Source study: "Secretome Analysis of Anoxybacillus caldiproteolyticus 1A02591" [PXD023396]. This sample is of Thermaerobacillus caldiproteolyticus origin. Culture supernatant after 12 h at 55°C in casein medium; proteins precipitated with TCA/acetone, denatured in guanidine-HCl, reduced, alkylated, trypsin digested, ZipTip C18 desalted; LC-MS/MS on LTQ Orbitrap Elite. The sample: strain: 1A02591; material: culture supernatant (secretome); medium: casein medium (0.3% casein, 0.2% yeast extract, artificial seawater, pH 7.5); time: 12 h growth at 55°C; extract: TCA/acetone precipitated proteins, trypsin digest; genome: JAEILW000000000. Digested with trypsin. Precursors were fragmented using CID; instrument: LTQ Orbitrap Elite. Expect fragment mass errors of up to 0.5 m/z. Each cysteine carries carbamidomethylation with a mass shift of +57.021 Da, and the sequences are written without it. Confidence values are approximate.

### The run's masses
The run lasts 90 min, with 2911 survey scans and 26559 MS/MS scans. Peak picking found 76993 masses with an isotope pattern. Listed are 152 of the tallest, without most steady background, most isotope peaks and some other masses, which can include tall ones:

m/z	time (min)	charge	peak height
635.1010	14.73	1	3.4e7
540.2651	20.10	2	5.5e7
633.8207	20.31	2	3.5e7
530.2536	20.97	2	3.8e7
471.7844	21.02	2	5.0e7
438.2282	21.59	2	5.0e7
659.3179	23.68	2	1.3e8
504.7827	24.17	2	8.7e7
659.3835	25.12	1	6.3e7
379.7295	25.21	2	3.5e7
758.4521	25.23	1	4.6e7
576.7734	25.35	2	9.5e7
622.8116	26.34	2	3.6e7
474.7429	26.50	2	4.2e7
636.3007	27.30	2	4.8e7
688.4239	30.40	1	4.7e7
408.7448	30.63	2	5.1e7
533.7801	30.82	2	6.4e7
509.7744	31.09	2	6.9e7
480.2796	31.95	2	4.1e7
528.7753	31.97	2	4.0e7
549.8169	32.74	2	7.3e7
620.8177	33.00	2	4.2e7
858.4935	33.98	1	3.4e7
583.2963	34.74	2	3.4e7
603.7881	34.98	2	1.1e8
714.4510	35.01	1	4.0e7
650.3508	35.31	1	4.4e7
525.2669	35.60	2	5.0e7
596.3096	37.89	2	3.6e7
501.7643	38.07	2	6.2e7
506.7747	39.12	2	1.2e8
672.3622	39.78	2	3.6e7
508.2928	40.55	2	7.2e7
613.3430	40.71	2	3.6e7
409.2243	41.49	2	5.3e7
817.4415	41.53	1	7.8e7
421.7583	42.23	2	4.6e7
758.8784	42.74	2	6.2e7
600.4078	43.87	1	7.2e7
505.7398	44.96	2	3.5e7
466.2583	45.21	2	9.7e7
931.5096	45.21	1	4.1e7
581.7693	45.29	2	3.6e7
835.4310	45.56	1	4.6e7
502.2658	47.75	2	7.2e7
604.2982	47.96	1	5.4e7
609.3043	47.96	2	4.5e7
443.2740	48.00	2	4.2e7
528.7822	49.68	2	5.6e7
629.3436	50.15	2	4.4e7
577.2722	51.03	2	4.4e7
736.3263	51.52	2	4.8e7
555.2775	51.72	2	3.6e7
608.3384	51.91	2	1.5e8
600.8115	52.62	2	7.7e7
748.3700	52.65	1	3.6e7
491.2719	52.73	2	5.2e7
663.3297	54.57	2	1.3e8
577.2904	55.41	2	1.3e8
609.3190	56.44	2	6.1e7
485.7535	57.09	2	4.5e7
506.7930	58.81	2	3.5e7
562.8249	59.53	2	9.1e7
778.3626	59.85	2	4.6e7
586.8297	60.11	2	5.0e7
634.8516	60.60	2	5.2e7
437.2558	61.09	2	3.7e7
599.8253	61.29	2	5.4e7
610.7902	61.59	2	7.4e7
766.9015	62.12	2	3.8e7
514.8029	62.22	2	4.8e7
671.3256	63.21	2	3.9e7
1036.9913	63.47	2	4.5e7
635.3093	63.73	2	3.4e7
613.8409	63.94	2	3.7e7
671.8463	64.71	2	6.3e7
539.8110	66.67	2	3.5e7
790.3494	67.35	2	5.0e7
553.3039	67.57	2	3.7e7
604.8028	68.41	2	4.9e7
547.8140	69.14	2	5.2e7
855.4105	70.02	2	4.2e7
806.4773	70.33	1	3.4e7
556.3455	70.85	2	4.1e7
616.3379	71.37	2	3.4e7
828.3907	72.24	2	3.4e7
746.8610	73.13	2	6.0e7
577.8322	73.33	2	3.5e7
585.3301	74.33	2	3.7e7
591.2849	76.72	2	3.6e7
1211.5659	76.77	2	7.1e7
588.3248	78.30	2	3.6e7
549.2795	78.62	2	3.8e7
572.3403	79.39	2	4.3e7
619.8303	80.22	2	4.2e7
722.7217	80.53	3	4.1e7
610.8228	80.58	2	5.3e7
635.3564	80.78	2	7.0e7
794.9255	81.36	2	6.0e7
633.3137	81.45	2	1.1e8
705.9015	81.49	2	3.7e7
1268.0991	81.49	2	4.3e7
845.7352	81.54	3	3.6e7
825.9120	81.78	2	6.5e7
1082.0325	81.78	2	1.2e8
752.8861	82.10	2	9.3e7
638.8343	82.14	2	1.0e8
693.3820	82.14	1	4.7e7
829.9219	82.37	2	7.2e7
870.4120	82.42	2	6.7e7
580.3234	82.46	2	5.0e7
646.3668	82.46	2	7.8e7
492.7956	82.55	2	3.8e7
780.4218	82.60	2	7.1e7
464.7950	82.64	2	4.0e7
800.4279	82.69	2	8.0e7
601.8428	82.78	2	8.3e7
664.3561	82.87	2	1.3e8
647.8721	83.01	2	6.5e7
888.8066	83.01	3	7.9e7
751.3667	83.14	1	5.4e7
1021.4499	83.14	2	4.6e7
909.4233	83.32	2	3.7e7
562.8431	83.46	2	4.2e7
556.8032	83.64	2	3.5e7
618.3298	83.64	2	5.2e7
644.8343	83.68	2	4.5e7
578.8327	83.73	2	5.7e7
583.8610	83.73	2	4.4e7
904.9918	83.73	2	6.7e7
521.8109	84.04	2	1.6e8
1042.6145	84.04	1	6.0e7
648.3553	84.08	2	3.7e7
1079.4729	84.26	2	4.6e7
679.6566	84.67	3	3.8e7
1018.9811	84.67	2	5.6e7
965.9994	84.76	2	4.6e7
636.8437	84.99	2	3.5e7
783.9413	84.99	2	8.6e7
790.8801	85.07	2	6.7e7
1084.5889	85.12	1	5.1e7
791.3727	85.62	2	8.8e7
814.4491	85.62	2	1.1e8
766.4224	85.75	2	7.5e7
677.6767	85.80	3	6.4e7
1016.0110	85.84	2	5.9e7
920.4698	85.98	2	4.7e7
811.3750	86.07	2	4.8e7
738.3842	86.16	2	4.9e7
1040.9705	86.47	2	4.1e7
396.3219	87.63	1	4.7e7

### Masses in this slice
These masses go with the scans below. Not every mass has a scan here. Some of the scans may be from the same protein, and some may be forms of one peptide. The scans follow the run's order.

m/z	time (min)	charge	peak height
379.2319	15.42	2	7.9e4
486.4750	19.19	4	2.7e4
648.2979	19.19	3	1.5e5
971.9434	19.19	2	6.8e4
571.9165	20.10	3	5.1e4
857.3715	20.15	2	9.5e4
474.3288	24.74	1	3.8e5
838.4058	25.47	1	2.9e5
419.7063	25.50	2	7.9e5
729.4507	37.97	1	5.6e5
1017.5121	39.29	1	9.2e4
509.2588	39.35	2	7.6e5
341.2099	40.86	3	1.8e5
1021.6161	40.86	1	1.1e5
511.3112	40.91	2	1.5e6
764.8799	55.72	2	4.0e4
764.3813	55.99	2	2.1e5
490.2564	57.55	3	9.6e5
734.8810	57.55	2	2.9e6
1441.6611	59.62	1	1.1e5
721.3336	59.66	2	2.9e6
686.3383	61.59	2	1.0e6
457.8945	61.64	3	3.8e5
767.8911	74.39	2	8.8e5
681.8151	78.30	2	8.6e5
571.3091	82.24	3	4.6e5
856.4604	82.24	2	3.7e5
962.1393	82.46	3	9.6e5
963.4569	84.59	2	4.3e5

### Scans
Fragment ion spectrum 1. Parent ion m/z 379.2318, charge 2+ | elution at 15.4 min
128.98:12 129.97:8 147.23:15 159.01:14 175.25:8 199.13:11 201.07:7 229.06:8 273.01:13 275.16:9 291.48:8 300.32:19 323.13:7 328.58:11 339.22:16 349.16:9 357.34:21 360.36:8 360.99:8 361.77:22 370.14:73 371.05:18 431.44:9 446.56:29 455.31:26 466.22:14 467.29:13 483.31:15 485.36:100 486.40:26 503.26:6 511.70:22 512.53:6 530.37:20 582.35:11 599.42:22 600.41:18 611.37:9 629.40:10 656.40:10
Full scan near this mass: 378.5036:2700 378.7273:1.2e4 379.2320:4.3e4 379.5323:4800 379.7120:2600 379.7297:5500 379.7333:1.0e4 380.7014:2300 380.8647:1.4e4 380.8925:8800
Leading candidate: TGNPIKK
Confidence: very high
Matched peaks:
- y4, 485.36
- y4 13C, 486.40
- y5, 599.42
- y5^2+, 300.32
- y1, 147.23
- b5, 483.31
- b5-NH3, 466.22
- b2, 159.01
- b3, 273.01
- y5-NH3, 582.35
- y6, 656.40
- b6, 611.37
- y2, 275.16

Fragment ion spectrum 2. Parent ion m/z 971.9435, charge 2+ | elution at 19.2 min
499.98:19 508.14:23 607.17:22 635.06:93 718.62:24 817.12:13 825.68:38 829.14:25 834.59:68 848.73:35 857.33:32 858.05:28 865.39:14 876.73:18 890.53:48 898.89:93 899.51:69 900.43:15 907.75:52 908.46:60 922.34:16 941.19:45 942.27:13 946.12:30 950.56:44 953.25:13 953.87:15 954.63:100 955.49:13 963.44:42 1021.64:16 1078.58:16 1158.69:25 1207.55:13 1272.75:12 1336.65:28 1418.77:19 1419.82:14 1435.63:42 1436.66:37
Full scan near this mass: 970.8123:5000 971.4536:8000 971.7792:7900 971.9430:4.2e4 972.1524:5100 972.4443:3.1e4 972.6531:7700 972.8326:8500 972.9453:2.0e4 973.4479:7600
Leading candidate: TKYDYNHREETTEEK
Confidence: very high
Matched peaks:
- b14^2+, 898.89
- b13^2+, 834.59
- y11, 1435.63
- y11 13C, 1436.66
- y13^2+, 857.33
- b10, 1336.65
- y9, 1158.69
- y11^2+, 718.62
- b4, 508.14
- y5, 607.17
- y8, 1021.64
- b7, 922.34
- b8, 1078.58
- y7, 865.39
- b9, 1207.55
- y10, 1272.75

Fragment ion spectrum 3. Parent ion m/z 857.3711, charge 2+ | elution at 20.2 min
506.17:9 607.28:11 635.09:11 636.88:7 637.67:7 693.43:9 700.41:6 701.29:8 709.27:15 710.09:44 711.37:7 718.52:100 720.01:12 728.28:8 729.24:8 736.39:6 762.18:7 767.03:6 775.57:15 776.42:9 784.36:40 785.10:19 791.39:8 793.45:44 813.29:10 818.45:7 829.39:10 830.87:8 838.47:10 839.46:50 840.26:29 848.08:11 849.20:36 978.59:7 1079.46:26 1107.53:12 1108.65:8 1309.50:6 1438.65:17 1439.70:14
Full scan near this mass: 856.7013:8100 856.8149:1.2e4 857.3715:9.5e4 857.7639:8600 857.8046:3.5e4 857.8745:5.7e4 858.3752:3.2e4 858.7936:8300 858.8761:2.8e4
Against scan 2, the neutral mass is about 229.14 Da lighter. Recurring here: that scan's y5 and y11^2+. Shifted by that mass, divided by the ion's charge: scan 2's b7 to 693.43 (b5 here), b9 to 978.59 (b7 here), b10 to 1107.53 (b8 here), b13^2+ to 720.01 (b11^2+ here), b14^2+ to 784.36 (b12^2+ here).
Leading candidate: YDYNHREETTEEK
Confidence: very high
Matched peaks:
- y11^2+, 718.52
- b12^2+, 784.36
- a8, 1079.46
- b11, 1438.65
- b11 13C, 1439.70
- b8, 1107.53
- b11^2+, 720.01
- y5, 607.28
- y4, 506.17
- b5, 693.43
- b8 13C, 1108.65
- b7, 978.59
- y10^2+, 636.88
- y6, 736.39
- y12-H2O^2+, 767.03
- b10, 1309.50

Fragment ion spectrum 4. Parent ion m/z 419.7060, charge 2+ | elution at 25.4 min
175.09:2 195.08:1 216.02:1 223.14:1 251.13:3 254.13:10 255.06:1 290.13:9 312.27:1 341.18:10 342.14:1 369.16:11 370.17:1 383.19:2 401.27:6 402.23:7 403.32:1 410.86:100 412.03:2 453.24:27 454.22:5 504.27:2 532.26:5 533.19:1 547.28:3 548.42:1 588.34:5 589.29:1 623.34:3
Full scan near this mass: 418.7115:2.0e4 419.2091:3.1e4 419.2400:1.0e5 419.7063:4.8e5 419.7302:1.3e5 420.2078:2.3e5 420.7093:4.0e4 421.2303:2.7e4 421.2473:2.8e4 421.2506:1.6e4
Leading candidate: QSGLYDR
Confidence: high
Matched peaks:
- precursor-H2O^2+, 410.86
- y3, 453.24
- b4-NH3, 369.16
- y2, 290.13
- y3 13C, 454.22
- b5-NH3, 532.26
- y5, 623.34
- y1, 175.09
- b4-NH3 13C, 370.17
- b5-NH3 13C, 533.19

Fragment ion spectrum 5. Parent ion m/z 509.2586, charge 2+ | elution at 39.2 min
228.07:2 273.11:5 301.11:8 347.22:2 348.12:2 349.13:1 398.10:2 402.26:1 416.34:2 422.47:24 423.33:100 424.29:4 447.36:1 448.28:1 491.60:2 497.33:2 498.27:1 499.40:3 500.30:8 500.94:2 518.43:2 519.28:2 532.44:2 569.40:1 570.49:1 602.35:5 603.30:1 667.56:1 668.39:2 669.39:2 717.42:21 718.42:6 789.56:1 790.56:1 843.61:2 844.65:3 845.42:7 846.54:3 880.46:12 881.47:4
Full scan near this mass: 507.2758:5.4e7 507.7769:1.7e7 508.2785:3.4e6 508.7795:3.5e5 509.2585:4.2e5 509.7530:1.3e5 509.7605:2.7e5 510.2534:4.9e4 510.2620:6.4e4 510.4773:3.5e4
Leading candidate: HYDSLLNR
Confidence: very high
Matched peaks:
- b7^2+, 422.47
- y6, 717.42
- y7, 880.46
- b2, 301.11
- precursor-H2O^2+, 500.30
- y6 13C, 718.42
- a2, 273.11
- y5, 602.35
- y7 13C, 881.47
- b3-H2O, 398.10
- y5 13C, 603.30

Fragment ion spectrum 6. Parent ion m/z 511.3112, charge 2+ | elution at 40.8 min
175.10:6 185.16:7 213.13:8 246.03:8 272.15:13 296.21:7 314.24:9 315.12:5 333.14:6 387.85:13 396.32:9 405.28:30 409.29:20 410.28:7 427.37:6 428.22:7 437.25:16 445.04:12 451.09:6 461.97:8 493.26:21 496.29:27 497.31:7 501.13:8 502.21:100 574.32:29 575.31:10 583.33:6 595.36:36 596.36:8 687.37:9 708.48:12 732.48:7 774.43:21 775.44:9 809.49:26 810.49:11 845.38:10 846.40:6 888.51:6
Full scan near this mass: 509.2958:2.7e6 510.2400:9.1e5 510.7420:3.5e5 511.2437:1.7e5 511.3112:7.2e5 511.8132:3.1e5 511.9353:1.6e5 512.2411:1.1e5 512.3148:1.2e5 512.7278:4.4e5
Leading candidate: VLTIVSHPR
Confidence: very high
Matched peaks:
- precursor-H2O^2+, 502.21
- y5, 595.36
- y7^2+, 405.28
- y4, 496.29
- y7, 809.49
- y3, 409.29
- y2, 272.15
- y6, 708.48
- y7 13C, 810.49
- b3, 314.24
- y7-H2O^2+, 396.32
- y5 13C, 596.36
- y8^2+, 461.97
- b2, 213.13
- y4 13C, 497.31
- a2, 185.16
- b7-H2O, 732.48
- y3 13C, 410.28
- b3-H2O, 296.21
- y1, 175.10
- b4, 427.37

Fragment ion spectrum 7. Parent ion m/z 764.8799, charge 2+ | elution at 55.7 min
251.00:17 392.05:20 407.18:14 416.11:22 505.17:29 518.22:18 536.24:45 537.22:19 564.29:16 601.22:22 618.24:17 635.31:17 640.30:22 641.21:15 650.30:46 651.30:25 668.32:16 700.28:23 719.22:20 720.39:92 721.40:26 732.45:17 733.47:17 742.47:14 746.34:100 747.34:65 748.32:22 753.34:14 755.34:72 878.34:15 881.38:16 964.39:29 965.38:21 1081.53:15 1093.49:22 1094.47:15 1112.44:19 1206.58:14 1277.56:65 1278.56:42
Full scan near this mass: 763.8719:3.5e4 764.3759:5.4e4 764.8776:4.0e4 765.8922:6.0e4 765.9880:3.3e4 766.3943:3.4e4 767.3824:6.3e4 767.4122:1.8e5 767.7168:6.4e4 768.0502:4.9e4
Leading candidate: HIALEAQDSFPSGR with an M+1 precursor
Confidence: very high
Matched peaks:
- b7-NH3, 746.34
- precursor-H2O^2+, 755.34
- y12, 1277.56
- y6, 650.30
- a5, 536.24
- y12 13C, 1278.56
- y9, 964.39
- y6 13C, 651.30
- y4, 416.11
- y10, 1093.49
- b10, 1112.44
- b6-NH3, 618.24
- b6, 635.31
- b2, 251.00
- b5, 564.29
- b8, 878.34
- a4, 407.18
- y11, 1206.58

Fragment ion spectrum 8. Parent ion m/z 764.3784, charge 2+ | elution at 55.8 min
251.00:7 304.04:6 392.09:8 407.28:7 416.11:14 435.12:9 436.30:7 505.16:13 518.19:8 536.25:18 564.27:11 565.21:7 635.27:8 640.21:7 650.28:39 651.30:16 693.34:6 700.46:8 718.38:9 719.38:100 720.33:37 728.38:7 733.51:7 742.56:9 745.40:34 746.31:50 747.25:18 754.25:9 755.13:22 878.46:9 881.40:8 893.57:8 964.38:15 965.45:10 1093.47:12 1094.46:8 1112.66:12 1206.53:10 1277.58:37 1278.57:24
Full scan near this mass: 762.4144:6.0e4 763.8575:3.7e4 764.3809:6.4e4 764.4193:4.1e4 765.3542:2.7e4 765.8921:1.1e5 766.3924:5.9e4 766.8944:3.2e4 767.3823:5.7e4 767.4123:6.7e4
Leading candidate: HIALEAQDSFPSGR
Confidence: very high
Matched peaks:
- b7-NH3, 746.31
- y6, 650.28
- y12, 1277.58
- b7-H2O, 745.40
- precursor-H2O^2+, 755.13
- a5, 536.25
- b7-NH3 13C, 747.25
- y6 13C, 651.30
- y9, 964.38
- y4, 416.11
- y10, 1093.47
- b5, 564.27
- b9, 965.45
- y11, 1206.53
- b8, 878.46
- b4, 435.12
- y8, 893.57
- b6, 635.27
- a4, 407.28
- b2, 251.00
- b3-H2O, 304.04

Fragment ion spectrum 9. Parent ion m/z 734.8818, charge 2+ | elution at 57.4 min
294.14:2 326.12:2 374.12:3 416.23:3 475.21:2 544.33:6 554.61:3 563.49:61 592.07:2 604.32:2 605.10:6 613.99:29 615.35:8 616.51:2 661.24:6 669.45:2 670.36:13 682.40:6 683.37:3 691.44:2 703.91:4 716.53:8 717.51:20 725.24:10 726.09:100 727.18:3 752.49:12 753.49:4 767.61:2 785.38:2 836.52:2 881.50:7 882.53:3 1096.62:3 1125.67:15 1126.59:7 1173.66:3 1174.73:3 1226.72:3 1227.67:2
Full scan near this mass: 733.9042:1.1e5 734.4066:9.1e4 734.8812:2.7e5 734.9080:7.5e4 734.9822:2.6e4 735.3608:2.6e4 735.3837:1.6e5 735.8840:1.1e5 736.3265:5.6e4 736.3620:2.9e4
Leading candidate: EITPFEHAQLQR
Confidence: very high
Matched peaks:
- precursor-H2O^2+, 726.09
- y9^2+, 563.49
- y10^2+, 613.99
- b6, 717.51
- y9, 1125.67
- y11^2+, 670.36
- y6, 752.49
- y5, 615.35
- y7, 881.50
- y9 13C, 1126.59
- y4, 544.33
- y6 13C, 753.49
- y3, 416.23
- y10, 1226.72
- y7 13C, 882.53
- y10 13C, 1227.67
- y5 13C, 616.51
- b7-H2O, 836.52
- b3-H2O, 326.12

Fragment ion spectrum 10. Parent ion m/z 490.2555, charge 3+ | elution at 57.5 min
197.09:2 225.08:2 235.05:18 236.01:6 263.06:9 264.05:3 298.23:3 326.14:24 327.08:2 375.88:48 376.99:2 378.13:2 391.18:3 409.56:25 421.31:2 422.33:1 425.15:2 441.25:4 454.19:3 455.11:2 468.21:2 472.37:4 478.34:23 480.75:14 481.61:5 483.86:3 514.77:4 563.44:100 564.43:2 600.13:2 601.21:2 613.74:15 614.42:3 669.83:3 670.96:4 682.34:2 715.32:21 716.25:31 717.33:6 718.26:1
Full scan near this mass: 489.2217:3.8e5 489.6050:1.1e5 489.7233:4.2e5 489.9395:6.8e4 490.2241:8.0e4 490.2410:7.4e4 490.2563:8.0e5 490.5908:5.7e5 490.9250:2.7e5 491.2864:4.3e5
Leading candidate: EITPFEHAQLQR
Confidence: high
Matched peaks:
- y9^2+, 563.44
- y9^3+, 375.88
- y10^3+, 409.56
- b3-H2O, 326.14
- y10^2+, 613.74
- y8^2+, 514.77

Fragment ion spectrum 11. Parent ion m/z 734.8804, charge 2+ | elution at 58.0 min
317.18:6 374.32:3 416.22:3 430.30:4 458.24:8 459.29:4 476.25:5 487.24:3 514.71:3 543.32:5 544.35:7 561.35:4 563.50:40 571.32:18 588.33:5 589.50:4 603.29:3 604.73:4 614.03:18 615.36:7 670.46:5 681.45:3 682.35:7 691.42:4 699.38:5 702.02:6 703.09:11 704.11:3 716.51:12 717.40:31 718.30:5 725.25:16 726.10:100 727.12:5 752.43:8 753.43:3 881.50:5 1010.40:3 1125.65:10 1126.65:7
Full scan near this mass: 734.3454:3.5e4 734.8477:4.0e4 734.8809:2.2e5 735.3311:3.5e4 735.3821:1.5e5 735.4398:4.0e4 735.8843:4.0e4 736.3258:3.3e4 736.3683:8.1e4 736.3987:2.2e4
Same precursor as scan 9. The peaks in common include that scan's y4, y5, y6, y7, y9, y9^2+, y10^2+ and y11^2+.
Leading candidate: EITPFEHAQLQR
Confidence: very high
Matched peaks:
- precursor-H2O^2+, 726.10
- y9^2+, 563.50
- b6, 717.40
- b5-NH3, 571.32
- y10^2+, 614.03
- y9, 1125.65
- y6, 752.43
- y9 13C, 1126.65
- y4, 544.35
- y5, 615.36
- b5, 588.33
- y11^2+, 670.46
- y7, 881.50
- b6-H2O, 699.38
- b6 13C, 718.30
- y6 13C, 753.43
- y3, 416.22

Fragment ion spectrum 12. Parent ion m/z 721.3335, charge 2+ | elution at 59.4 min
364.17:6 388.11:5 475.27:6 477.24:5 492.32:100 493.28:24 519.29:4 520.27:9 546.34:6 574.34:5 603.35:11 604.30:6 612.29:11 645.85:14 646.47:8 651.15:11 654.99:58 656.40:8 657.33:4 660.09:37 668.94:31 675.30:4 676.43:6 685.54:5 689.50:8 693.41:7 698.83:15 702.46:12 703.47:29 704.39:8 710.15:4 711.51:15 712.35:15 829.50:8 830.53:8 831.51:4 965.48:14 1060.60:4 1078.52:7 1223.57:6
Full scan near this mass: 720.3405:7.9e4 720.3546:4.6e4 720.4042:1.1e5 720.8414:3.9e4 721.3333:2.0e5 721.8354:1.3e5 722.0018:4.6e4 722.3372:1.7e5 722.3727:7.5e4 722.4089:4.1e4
Leading candidate: AYELGNTYSHSLS
Confidence: very high
Matched peaks:
- b12-H2O^2+, 660.09
- b12^2+, 668.94
- precursor-H2O^2+, 712.35
- y9, 965.48
- b11^2+, 612.29
- y10, 1078.52
- y6, 693.41
- b3, 364.17
- b11, 1223.57
- b4, 477.24
- y10-H2O, 1060.60
- y6-H2O, 675.30

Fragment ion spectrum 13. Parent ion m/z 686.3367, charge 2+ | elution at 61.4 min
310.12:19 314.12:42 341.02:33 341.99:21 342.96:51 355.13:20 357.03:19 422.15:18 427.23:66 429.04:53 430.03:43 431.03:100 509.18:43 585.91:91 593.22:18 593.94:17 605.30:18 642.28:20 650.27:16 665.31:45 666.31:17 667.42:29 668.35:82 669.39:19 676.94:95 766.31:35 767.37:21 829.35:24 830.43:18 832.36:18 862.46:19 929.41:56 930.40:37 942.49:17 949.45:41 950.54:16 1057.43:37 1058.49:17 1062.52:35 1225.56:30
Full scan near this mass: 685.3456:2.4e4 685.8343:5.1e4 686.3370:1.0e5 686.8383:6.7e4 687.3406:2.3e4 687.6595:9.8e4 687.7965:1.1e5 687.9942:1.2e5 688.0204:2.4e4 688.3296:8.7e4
Leading candidate: SIIQYTGVSDCK with an M+1 precursor
Confidence: high
Matched peaks:
- precursor-H2O^2+, 676.94
- y10^2+, 585.91
- y8, 929.41
- y6, 665.31
- y4, 509.18
- b3, 314.12
- b9, 949.45
- y9, 1057.43
- y8 13C, 930.40
- y7, 766.31
- y7 13C, 767.37
- y11^2+, 642.28
- b8, 862.46
- b5, 605.30
- y3, 422.15
- y9 13C, 1058.49
- y6 13C, 666.31
- b9 13C, 950.54

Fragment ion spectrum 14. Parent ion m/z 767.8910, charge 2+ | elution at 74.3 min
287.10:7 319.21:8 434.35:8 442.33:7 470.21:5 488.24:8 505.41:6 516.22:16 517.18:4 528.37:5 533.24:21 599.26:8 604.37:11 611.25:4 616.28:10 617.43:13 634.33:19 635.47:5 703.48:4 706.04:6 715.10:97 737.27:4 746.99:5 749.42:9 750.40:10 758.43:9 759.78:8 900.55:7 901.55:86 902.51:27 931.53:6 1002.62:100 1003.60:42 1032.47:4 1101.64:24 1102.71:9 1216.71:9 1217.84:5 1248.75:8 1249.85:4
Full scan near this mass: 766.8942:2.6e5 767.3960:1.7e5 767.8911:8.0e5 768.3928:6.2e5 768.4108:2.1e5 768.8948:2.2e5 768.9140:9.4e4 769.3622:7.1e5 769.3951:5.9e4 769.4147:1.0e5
Leading candidate: NGDFVTPTVTAIN[+0.9840]GK
Confidence: high
Matched peaks:
- y10, 1002.62
- y9, 901.55
- y10 13C, 1003.60
- y9 13C, 902.51
- y11, 1101.64
- b5, 533.24
- b6, 634.33
- b5-NH3, 516.22
- b6-NH3, 617.43
- y6, 604.37
- b6-H2O, 616.28
- y11 13C, 1102.71
- b12, 1216.71
- y3, 319.21
- y12, 1248.75
- b4, 434.35
- b3, 287.10
- y9-H2O^2+, 442.33
- b9, 931.53
- a5, 505.41
- b12 13C, 1217.84
- b6 13C, 635.47
- b10, 1032.47
- b5-NH3 13C, 517.18
- y7, 703.48
- y12 13C, 1249.85

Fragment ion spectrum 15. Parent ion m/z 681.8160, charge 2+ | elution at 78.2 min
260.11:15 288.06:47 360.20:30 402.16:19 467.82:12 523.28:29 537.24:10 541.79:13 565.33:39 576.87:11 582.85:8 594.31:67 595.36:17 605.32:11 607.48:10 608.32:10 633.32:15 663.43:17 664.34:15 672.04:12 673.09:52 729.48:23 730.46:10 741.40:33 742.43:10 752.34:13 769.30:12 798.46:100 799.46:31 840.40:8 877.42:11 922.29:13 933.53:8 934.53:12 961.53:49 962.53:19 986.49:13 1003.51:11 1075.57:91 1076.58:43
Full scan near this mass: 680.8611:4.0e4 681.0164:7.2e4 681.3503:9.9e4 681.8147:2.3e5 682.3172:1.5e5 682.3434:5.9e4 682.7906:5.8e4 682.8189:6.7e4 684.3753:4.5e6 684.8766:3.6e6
Leading candidate: TWNYGFAYGGAR
Confidence: very high
Matched peaks:
- y8, 798.46
- y10, 1075.57
- y6, 594.31
- precursor-H2O^2+, 673.09
- y9, 961.53
- b2, 288.06
- y10 13C, 1076.58
- b4, 565.33
- y7, 741.40
- y8 13C, 799.46
- y4, 360.20
- y5, 523.28
- y9 13C, 962.53
- b3, 402.16
- y6 13C, 595.36
- a2, 260.11
- b8-NH3, 986.49
- b6-NH3, 752.34
- b6, 769.30
- b8, 1003.51
- b5-NH3, 605.32
- a4, 537.24
- y7 13C, 742.43
- b7, 840.40

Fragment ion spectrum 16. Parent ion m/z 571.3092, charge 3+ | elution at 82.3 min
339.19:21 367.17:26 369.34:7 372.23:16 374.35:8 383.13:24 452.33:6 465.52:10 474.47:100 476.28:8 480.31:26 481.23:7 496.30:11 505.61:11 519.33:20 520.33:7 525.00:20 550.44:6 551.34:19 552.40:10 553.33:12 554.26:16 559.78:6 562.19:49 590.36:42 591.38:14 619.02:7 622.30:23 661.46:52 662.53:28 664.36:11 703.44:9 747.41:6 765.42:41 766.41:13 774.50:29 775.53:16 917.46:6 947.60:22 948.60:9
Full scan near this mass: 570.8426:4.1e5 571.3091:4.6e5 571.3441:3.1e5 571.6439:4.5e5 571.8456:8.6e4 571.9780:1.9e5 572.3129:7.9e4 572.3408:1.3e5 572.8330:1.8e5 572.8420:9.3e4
Leading candidate: LHGQEVTPFLNSLTR
Confidence: high
Matched peaks:
- y8^2+, 474.47
- b10^2+, 562.19
- y5, 590.36
- b7, 765.42
- b7^2+, 383.13
- y8, 947.60
- y9^2+, 525.00
- y3-NH3, 372.23
- y5 13C, 591.38
- b7 13C, 766.41
- b6, 664.36
- b9-H2O^2+, 496.30
- b9^2+, 505.61
- y8-H2O^2+, 465.52
- y8 13C, 948.60
- y6, 703.44
- b7-H2O^2+, 374.35
- y4, 476.28
- b11^2+, 619.02
- b7-H2O, 747.41

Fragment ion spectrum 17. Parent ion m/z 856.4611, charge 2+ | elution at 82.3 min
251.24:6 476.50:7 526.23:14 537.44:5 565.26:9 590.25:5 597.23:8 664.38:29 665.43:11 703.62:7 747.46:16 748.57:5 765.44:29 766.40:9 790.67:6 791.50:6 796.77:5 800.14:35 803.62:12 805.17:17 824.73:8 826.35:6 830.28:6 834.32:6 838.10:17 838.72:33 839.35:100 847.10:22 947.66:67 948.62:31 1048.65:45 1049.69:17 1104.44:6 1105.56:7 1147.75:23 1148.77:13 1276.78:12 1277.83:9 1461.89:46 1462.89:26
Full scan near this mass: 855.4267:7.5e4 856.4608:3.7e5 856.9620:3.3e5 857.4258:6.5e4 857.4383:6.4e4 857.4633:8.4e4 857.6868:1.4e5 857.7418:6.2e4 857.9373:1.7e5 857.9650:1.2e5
Same neutral mass as scan 16, in a different charge state and at about the same time. Recurring here: that scan's b6, b7, y4, y5, y6 and y8.
Leading candidate: LHGQEVTPFLNSLTR
Confidence: very high
Matched peaks:
- y8, 947.66
- y13, 1461.89
- y9, 1048.65
- y14^2+, 800.14
- y8 13C, 948.62
- b7, 765.44
- b6, 664.38
- y13 13C, 1462.89
- y10, 1147.75
- y9 13C, 1049.69
- b7-H2O, 747.46
- y10 13C, 1148.77
- y11, 1276.78
- b6 13C, 665.43
- y11 13C, 1277.83
- b5, 565.26
- b7 13C, 766.40
- b10-NH3, 1105.56
- y6, 703.62
- y4, 476.50
- b2, 251.24
- a5, 537.44
- y5, 590.25

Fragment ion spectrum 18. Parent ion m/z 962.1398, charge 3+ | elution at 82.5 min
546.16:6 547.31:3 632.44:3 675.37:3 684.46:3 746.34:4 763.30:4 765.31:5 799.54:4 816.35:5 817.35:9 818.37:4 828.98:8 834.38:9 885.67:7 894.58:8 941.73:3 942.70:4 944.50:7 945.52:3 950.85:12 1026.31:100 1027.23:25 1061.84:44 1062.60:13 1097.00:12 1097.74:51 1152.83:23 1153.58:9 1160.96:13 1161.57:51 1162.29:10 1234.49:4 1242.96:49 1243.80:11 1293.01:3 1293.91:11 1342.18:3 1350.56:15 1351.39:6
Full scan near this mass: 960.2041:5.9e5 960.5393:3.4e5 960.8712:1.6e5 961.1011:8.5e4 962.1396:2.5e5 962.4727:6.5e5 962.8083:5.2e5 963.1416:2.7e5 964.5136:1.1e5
Leading candidate: GQNTYQAAPAILGQQGYTSAVFHGNYK
Confidence: high
Matched peaks:
- y19^2+, 1026.31
- y22^2+, 1161.57
- y23^2+, 1242.96
- y20^2+, 1061.84
- y25^2+, 1350.56
- y21^2+, 1097.00
- b8, 834.38
- b8-NH3, 817.35
- y25-H2O^3+, 894.58
- y16^2+, 885.67
- b5-H2O, 546.16
- b8-H2O, 816.35
- y6, 765.31
- b7, 763.30
- b8-NH3 13C, 818.37
- b7-NH3, 746.34
- y24^2+, 1293.01
- b6-NH3, 675.37
- y19^3+, 684.46

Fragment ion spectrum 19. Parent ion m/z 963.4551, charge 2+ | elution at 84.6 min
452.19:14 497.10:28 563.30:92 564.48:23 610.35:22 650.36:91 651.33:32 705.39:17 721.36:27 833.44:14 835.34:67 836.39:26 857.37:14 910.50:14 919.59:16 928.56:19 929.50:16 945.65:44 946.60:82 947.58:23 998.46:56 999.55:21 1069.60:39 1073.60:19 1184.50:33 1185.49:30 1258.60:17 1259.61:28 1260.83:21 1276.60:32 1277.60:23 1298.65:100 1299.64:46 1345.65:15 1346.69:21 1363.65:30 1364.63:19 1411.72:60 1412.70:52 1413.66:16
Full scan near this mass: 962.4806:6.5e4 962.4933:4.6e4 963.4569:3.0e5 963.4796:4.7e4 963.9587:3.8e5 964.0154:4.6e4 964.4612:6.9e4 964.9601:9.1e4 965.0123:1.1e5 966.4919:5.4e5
Leading candidate: GGWTIINDAYNASPTSMK
Confidence: very high
Matched peaks:
- y12, 1298.65
- y5, 563.30
- y6, 650.36
- y8, 835.34
- y13, 1411.72
- y9, 998.46
- y13 13C, 1412.70
- y12 13C, 1299.64
- y10, 1069.60
- y11, 1184.50
- y6 13C, 651.33
- b12, 1276.60
- y11 13C, 1185.49
- b13, 1363.65
- b12-NH3, 1259.61
- y7, 721.36
- y8 13C, 836.39
- y5 13C, 564.48
- b12 13C, 1277.60
- b6-H2O, 610.35
- y9 13C, 999.55
- b13-NH3, 1346.69
- b10-H2O, 1073.60
- b9, 928.56
- b13 13C, 1364.63
- b12-H2O, 1258.60
- b13-H2O, 1345.65
- b9-H2O, 910.50
- b8, 857.37

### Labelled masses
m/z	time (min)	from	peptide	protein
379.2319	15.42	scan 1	TGNPIKK	Lipoteichoic acid synthase (A0A7V9Z954)
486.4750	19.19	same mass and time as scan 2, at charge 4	TKYDYNHREETTEEK	Lipoteichoic acid synthase (A0A7V9Z954)
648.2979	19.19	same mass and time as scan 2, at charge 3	TKYDYNHREETTEEK	Lipoteichoic acid synthase (A0A7V9Z954)
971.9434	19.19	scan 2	TKYDYNHREETTEEK	Lipoteichoic acid synthase (A0A7V9Z954)
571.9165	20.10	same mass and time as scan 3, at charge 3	YDYNHREETTEEK	Lipoteichoic acid synthase (A0A7V9Z954)
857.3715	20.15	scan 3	YDYNHREETTEEK	Lipoteichoic acid synthase (A0A7V9Z954)
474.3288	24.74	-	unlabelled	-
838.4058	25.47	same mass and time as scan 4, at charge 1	QSGLYDR	Lipoteichoic acid synthase (A0A7V9Z954)
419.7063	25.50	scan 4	QSGLYDR	Lipoteichoic acid synthase (A0A7V9Z954)
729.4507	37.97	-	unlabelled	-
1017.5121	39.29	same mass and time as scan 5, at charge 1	HYDSLLNR	Putative NADPH-quinone reductase (A0A7V9Z7D2)
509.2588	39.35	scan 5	HYDSLLNR	Putative NADPH-quinone reductase (A0A7V9Z7D2)
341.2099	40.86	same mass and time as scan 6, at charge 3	VLTIVSHPR	Putative NADPH-quinone reductase (A0A7V9Z7D2)
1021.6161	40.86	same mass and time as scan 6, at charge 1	VLTIVSHPR	Putative NADPH-quinone reductase (A0A7V9Z7D2)
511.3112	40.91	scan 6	VLTIVSHPR	Putative NADPH-quinone reductase (A0A7V9Z7D2)
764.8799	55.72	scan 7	HIALEAQDSFPSGR with an M+1 precursor	murF
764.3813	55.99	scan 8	HIALEAQDSFPSGR	murF
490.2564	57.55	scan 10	EITPFEHAQLQR	Lipoteichoic acid synthase (A0A7V9Z954)
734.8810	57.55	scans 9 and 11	EITPFEHAQLQR	Lipoteichoic acid synthase (A0A7V9Z954)
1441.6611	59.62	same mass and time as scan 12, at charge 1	AYELGNTYSHSLS	Putative NADPH-quinone reductase (A0A7V9Z7D2)
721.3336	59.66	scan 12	AYELGNTYSHSLS	Putative NADPH-quinone reductase (A0A7V9Z7D2)
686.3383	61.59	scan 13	SIIQYTGVSDCK with an M+1 precursor	gatB
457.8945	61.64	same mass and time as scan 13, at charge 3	SIIQYTGVSDCK with an M+1 precursor	gatB
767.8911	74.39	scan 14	NGDFVTPTVTAIN[+0.9840]GK	Lipoteichoic acid synthase (A0A7V9Z954)
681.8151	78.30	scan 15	TWNYGFAYGGAR	Putative NADPH-quinone reductase (A0A7V9Z7D2)
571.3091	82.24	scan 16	LHGQEVTPFLNSLTR	Lipoteichoic acid synthase (A0A7V9Z954)
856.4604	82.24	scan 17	LHGQEVTPFLNSLTR	Lipoteichoic acid synthase (A0A7V9Z954)
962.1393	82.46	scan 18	GQNTYQAAPAILGQQGYTSAVFHGNYK	Lipoteichoic acid synthase (A0A7V9Z954)
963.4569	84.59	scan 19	GGWTIINDAYNASPTSMK	murF

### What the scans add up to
- Scans 1, 2, 3, 4, 9, 10, 11, 14, 16, 17 and 18: 8 peptides of Lipoteichoic acid synthase (HNR31_003117, A0A7V9Z954, Thermaerobacillus caldiproteolyticus). These scans cover residues 274-288, 331-357, 467-473, 500-511, 570-584, 590-596 and 637-651 of its 651 residues.
- Scans 5, 6, 12 and 15: 4 peptides of Putative NADPH-quinone reductase (HNR31_002081, A0A7V9Z7D2, Thermaerobacillus caldiproteolyticus). These scans cover residues 3-11, 102-113 and 180-200 of its 200 residues.
- Scans 7, 8 and 19: 2 peptides of UDP-N-acetylmuramoyl-tripeptide--D-alanyl-D-alanine ligase (murF, A0A7W0BZ43, Thermaerobacillus caldiproteolyticus). These scans cover residues 329-346 and 403-416 of its 458 residues.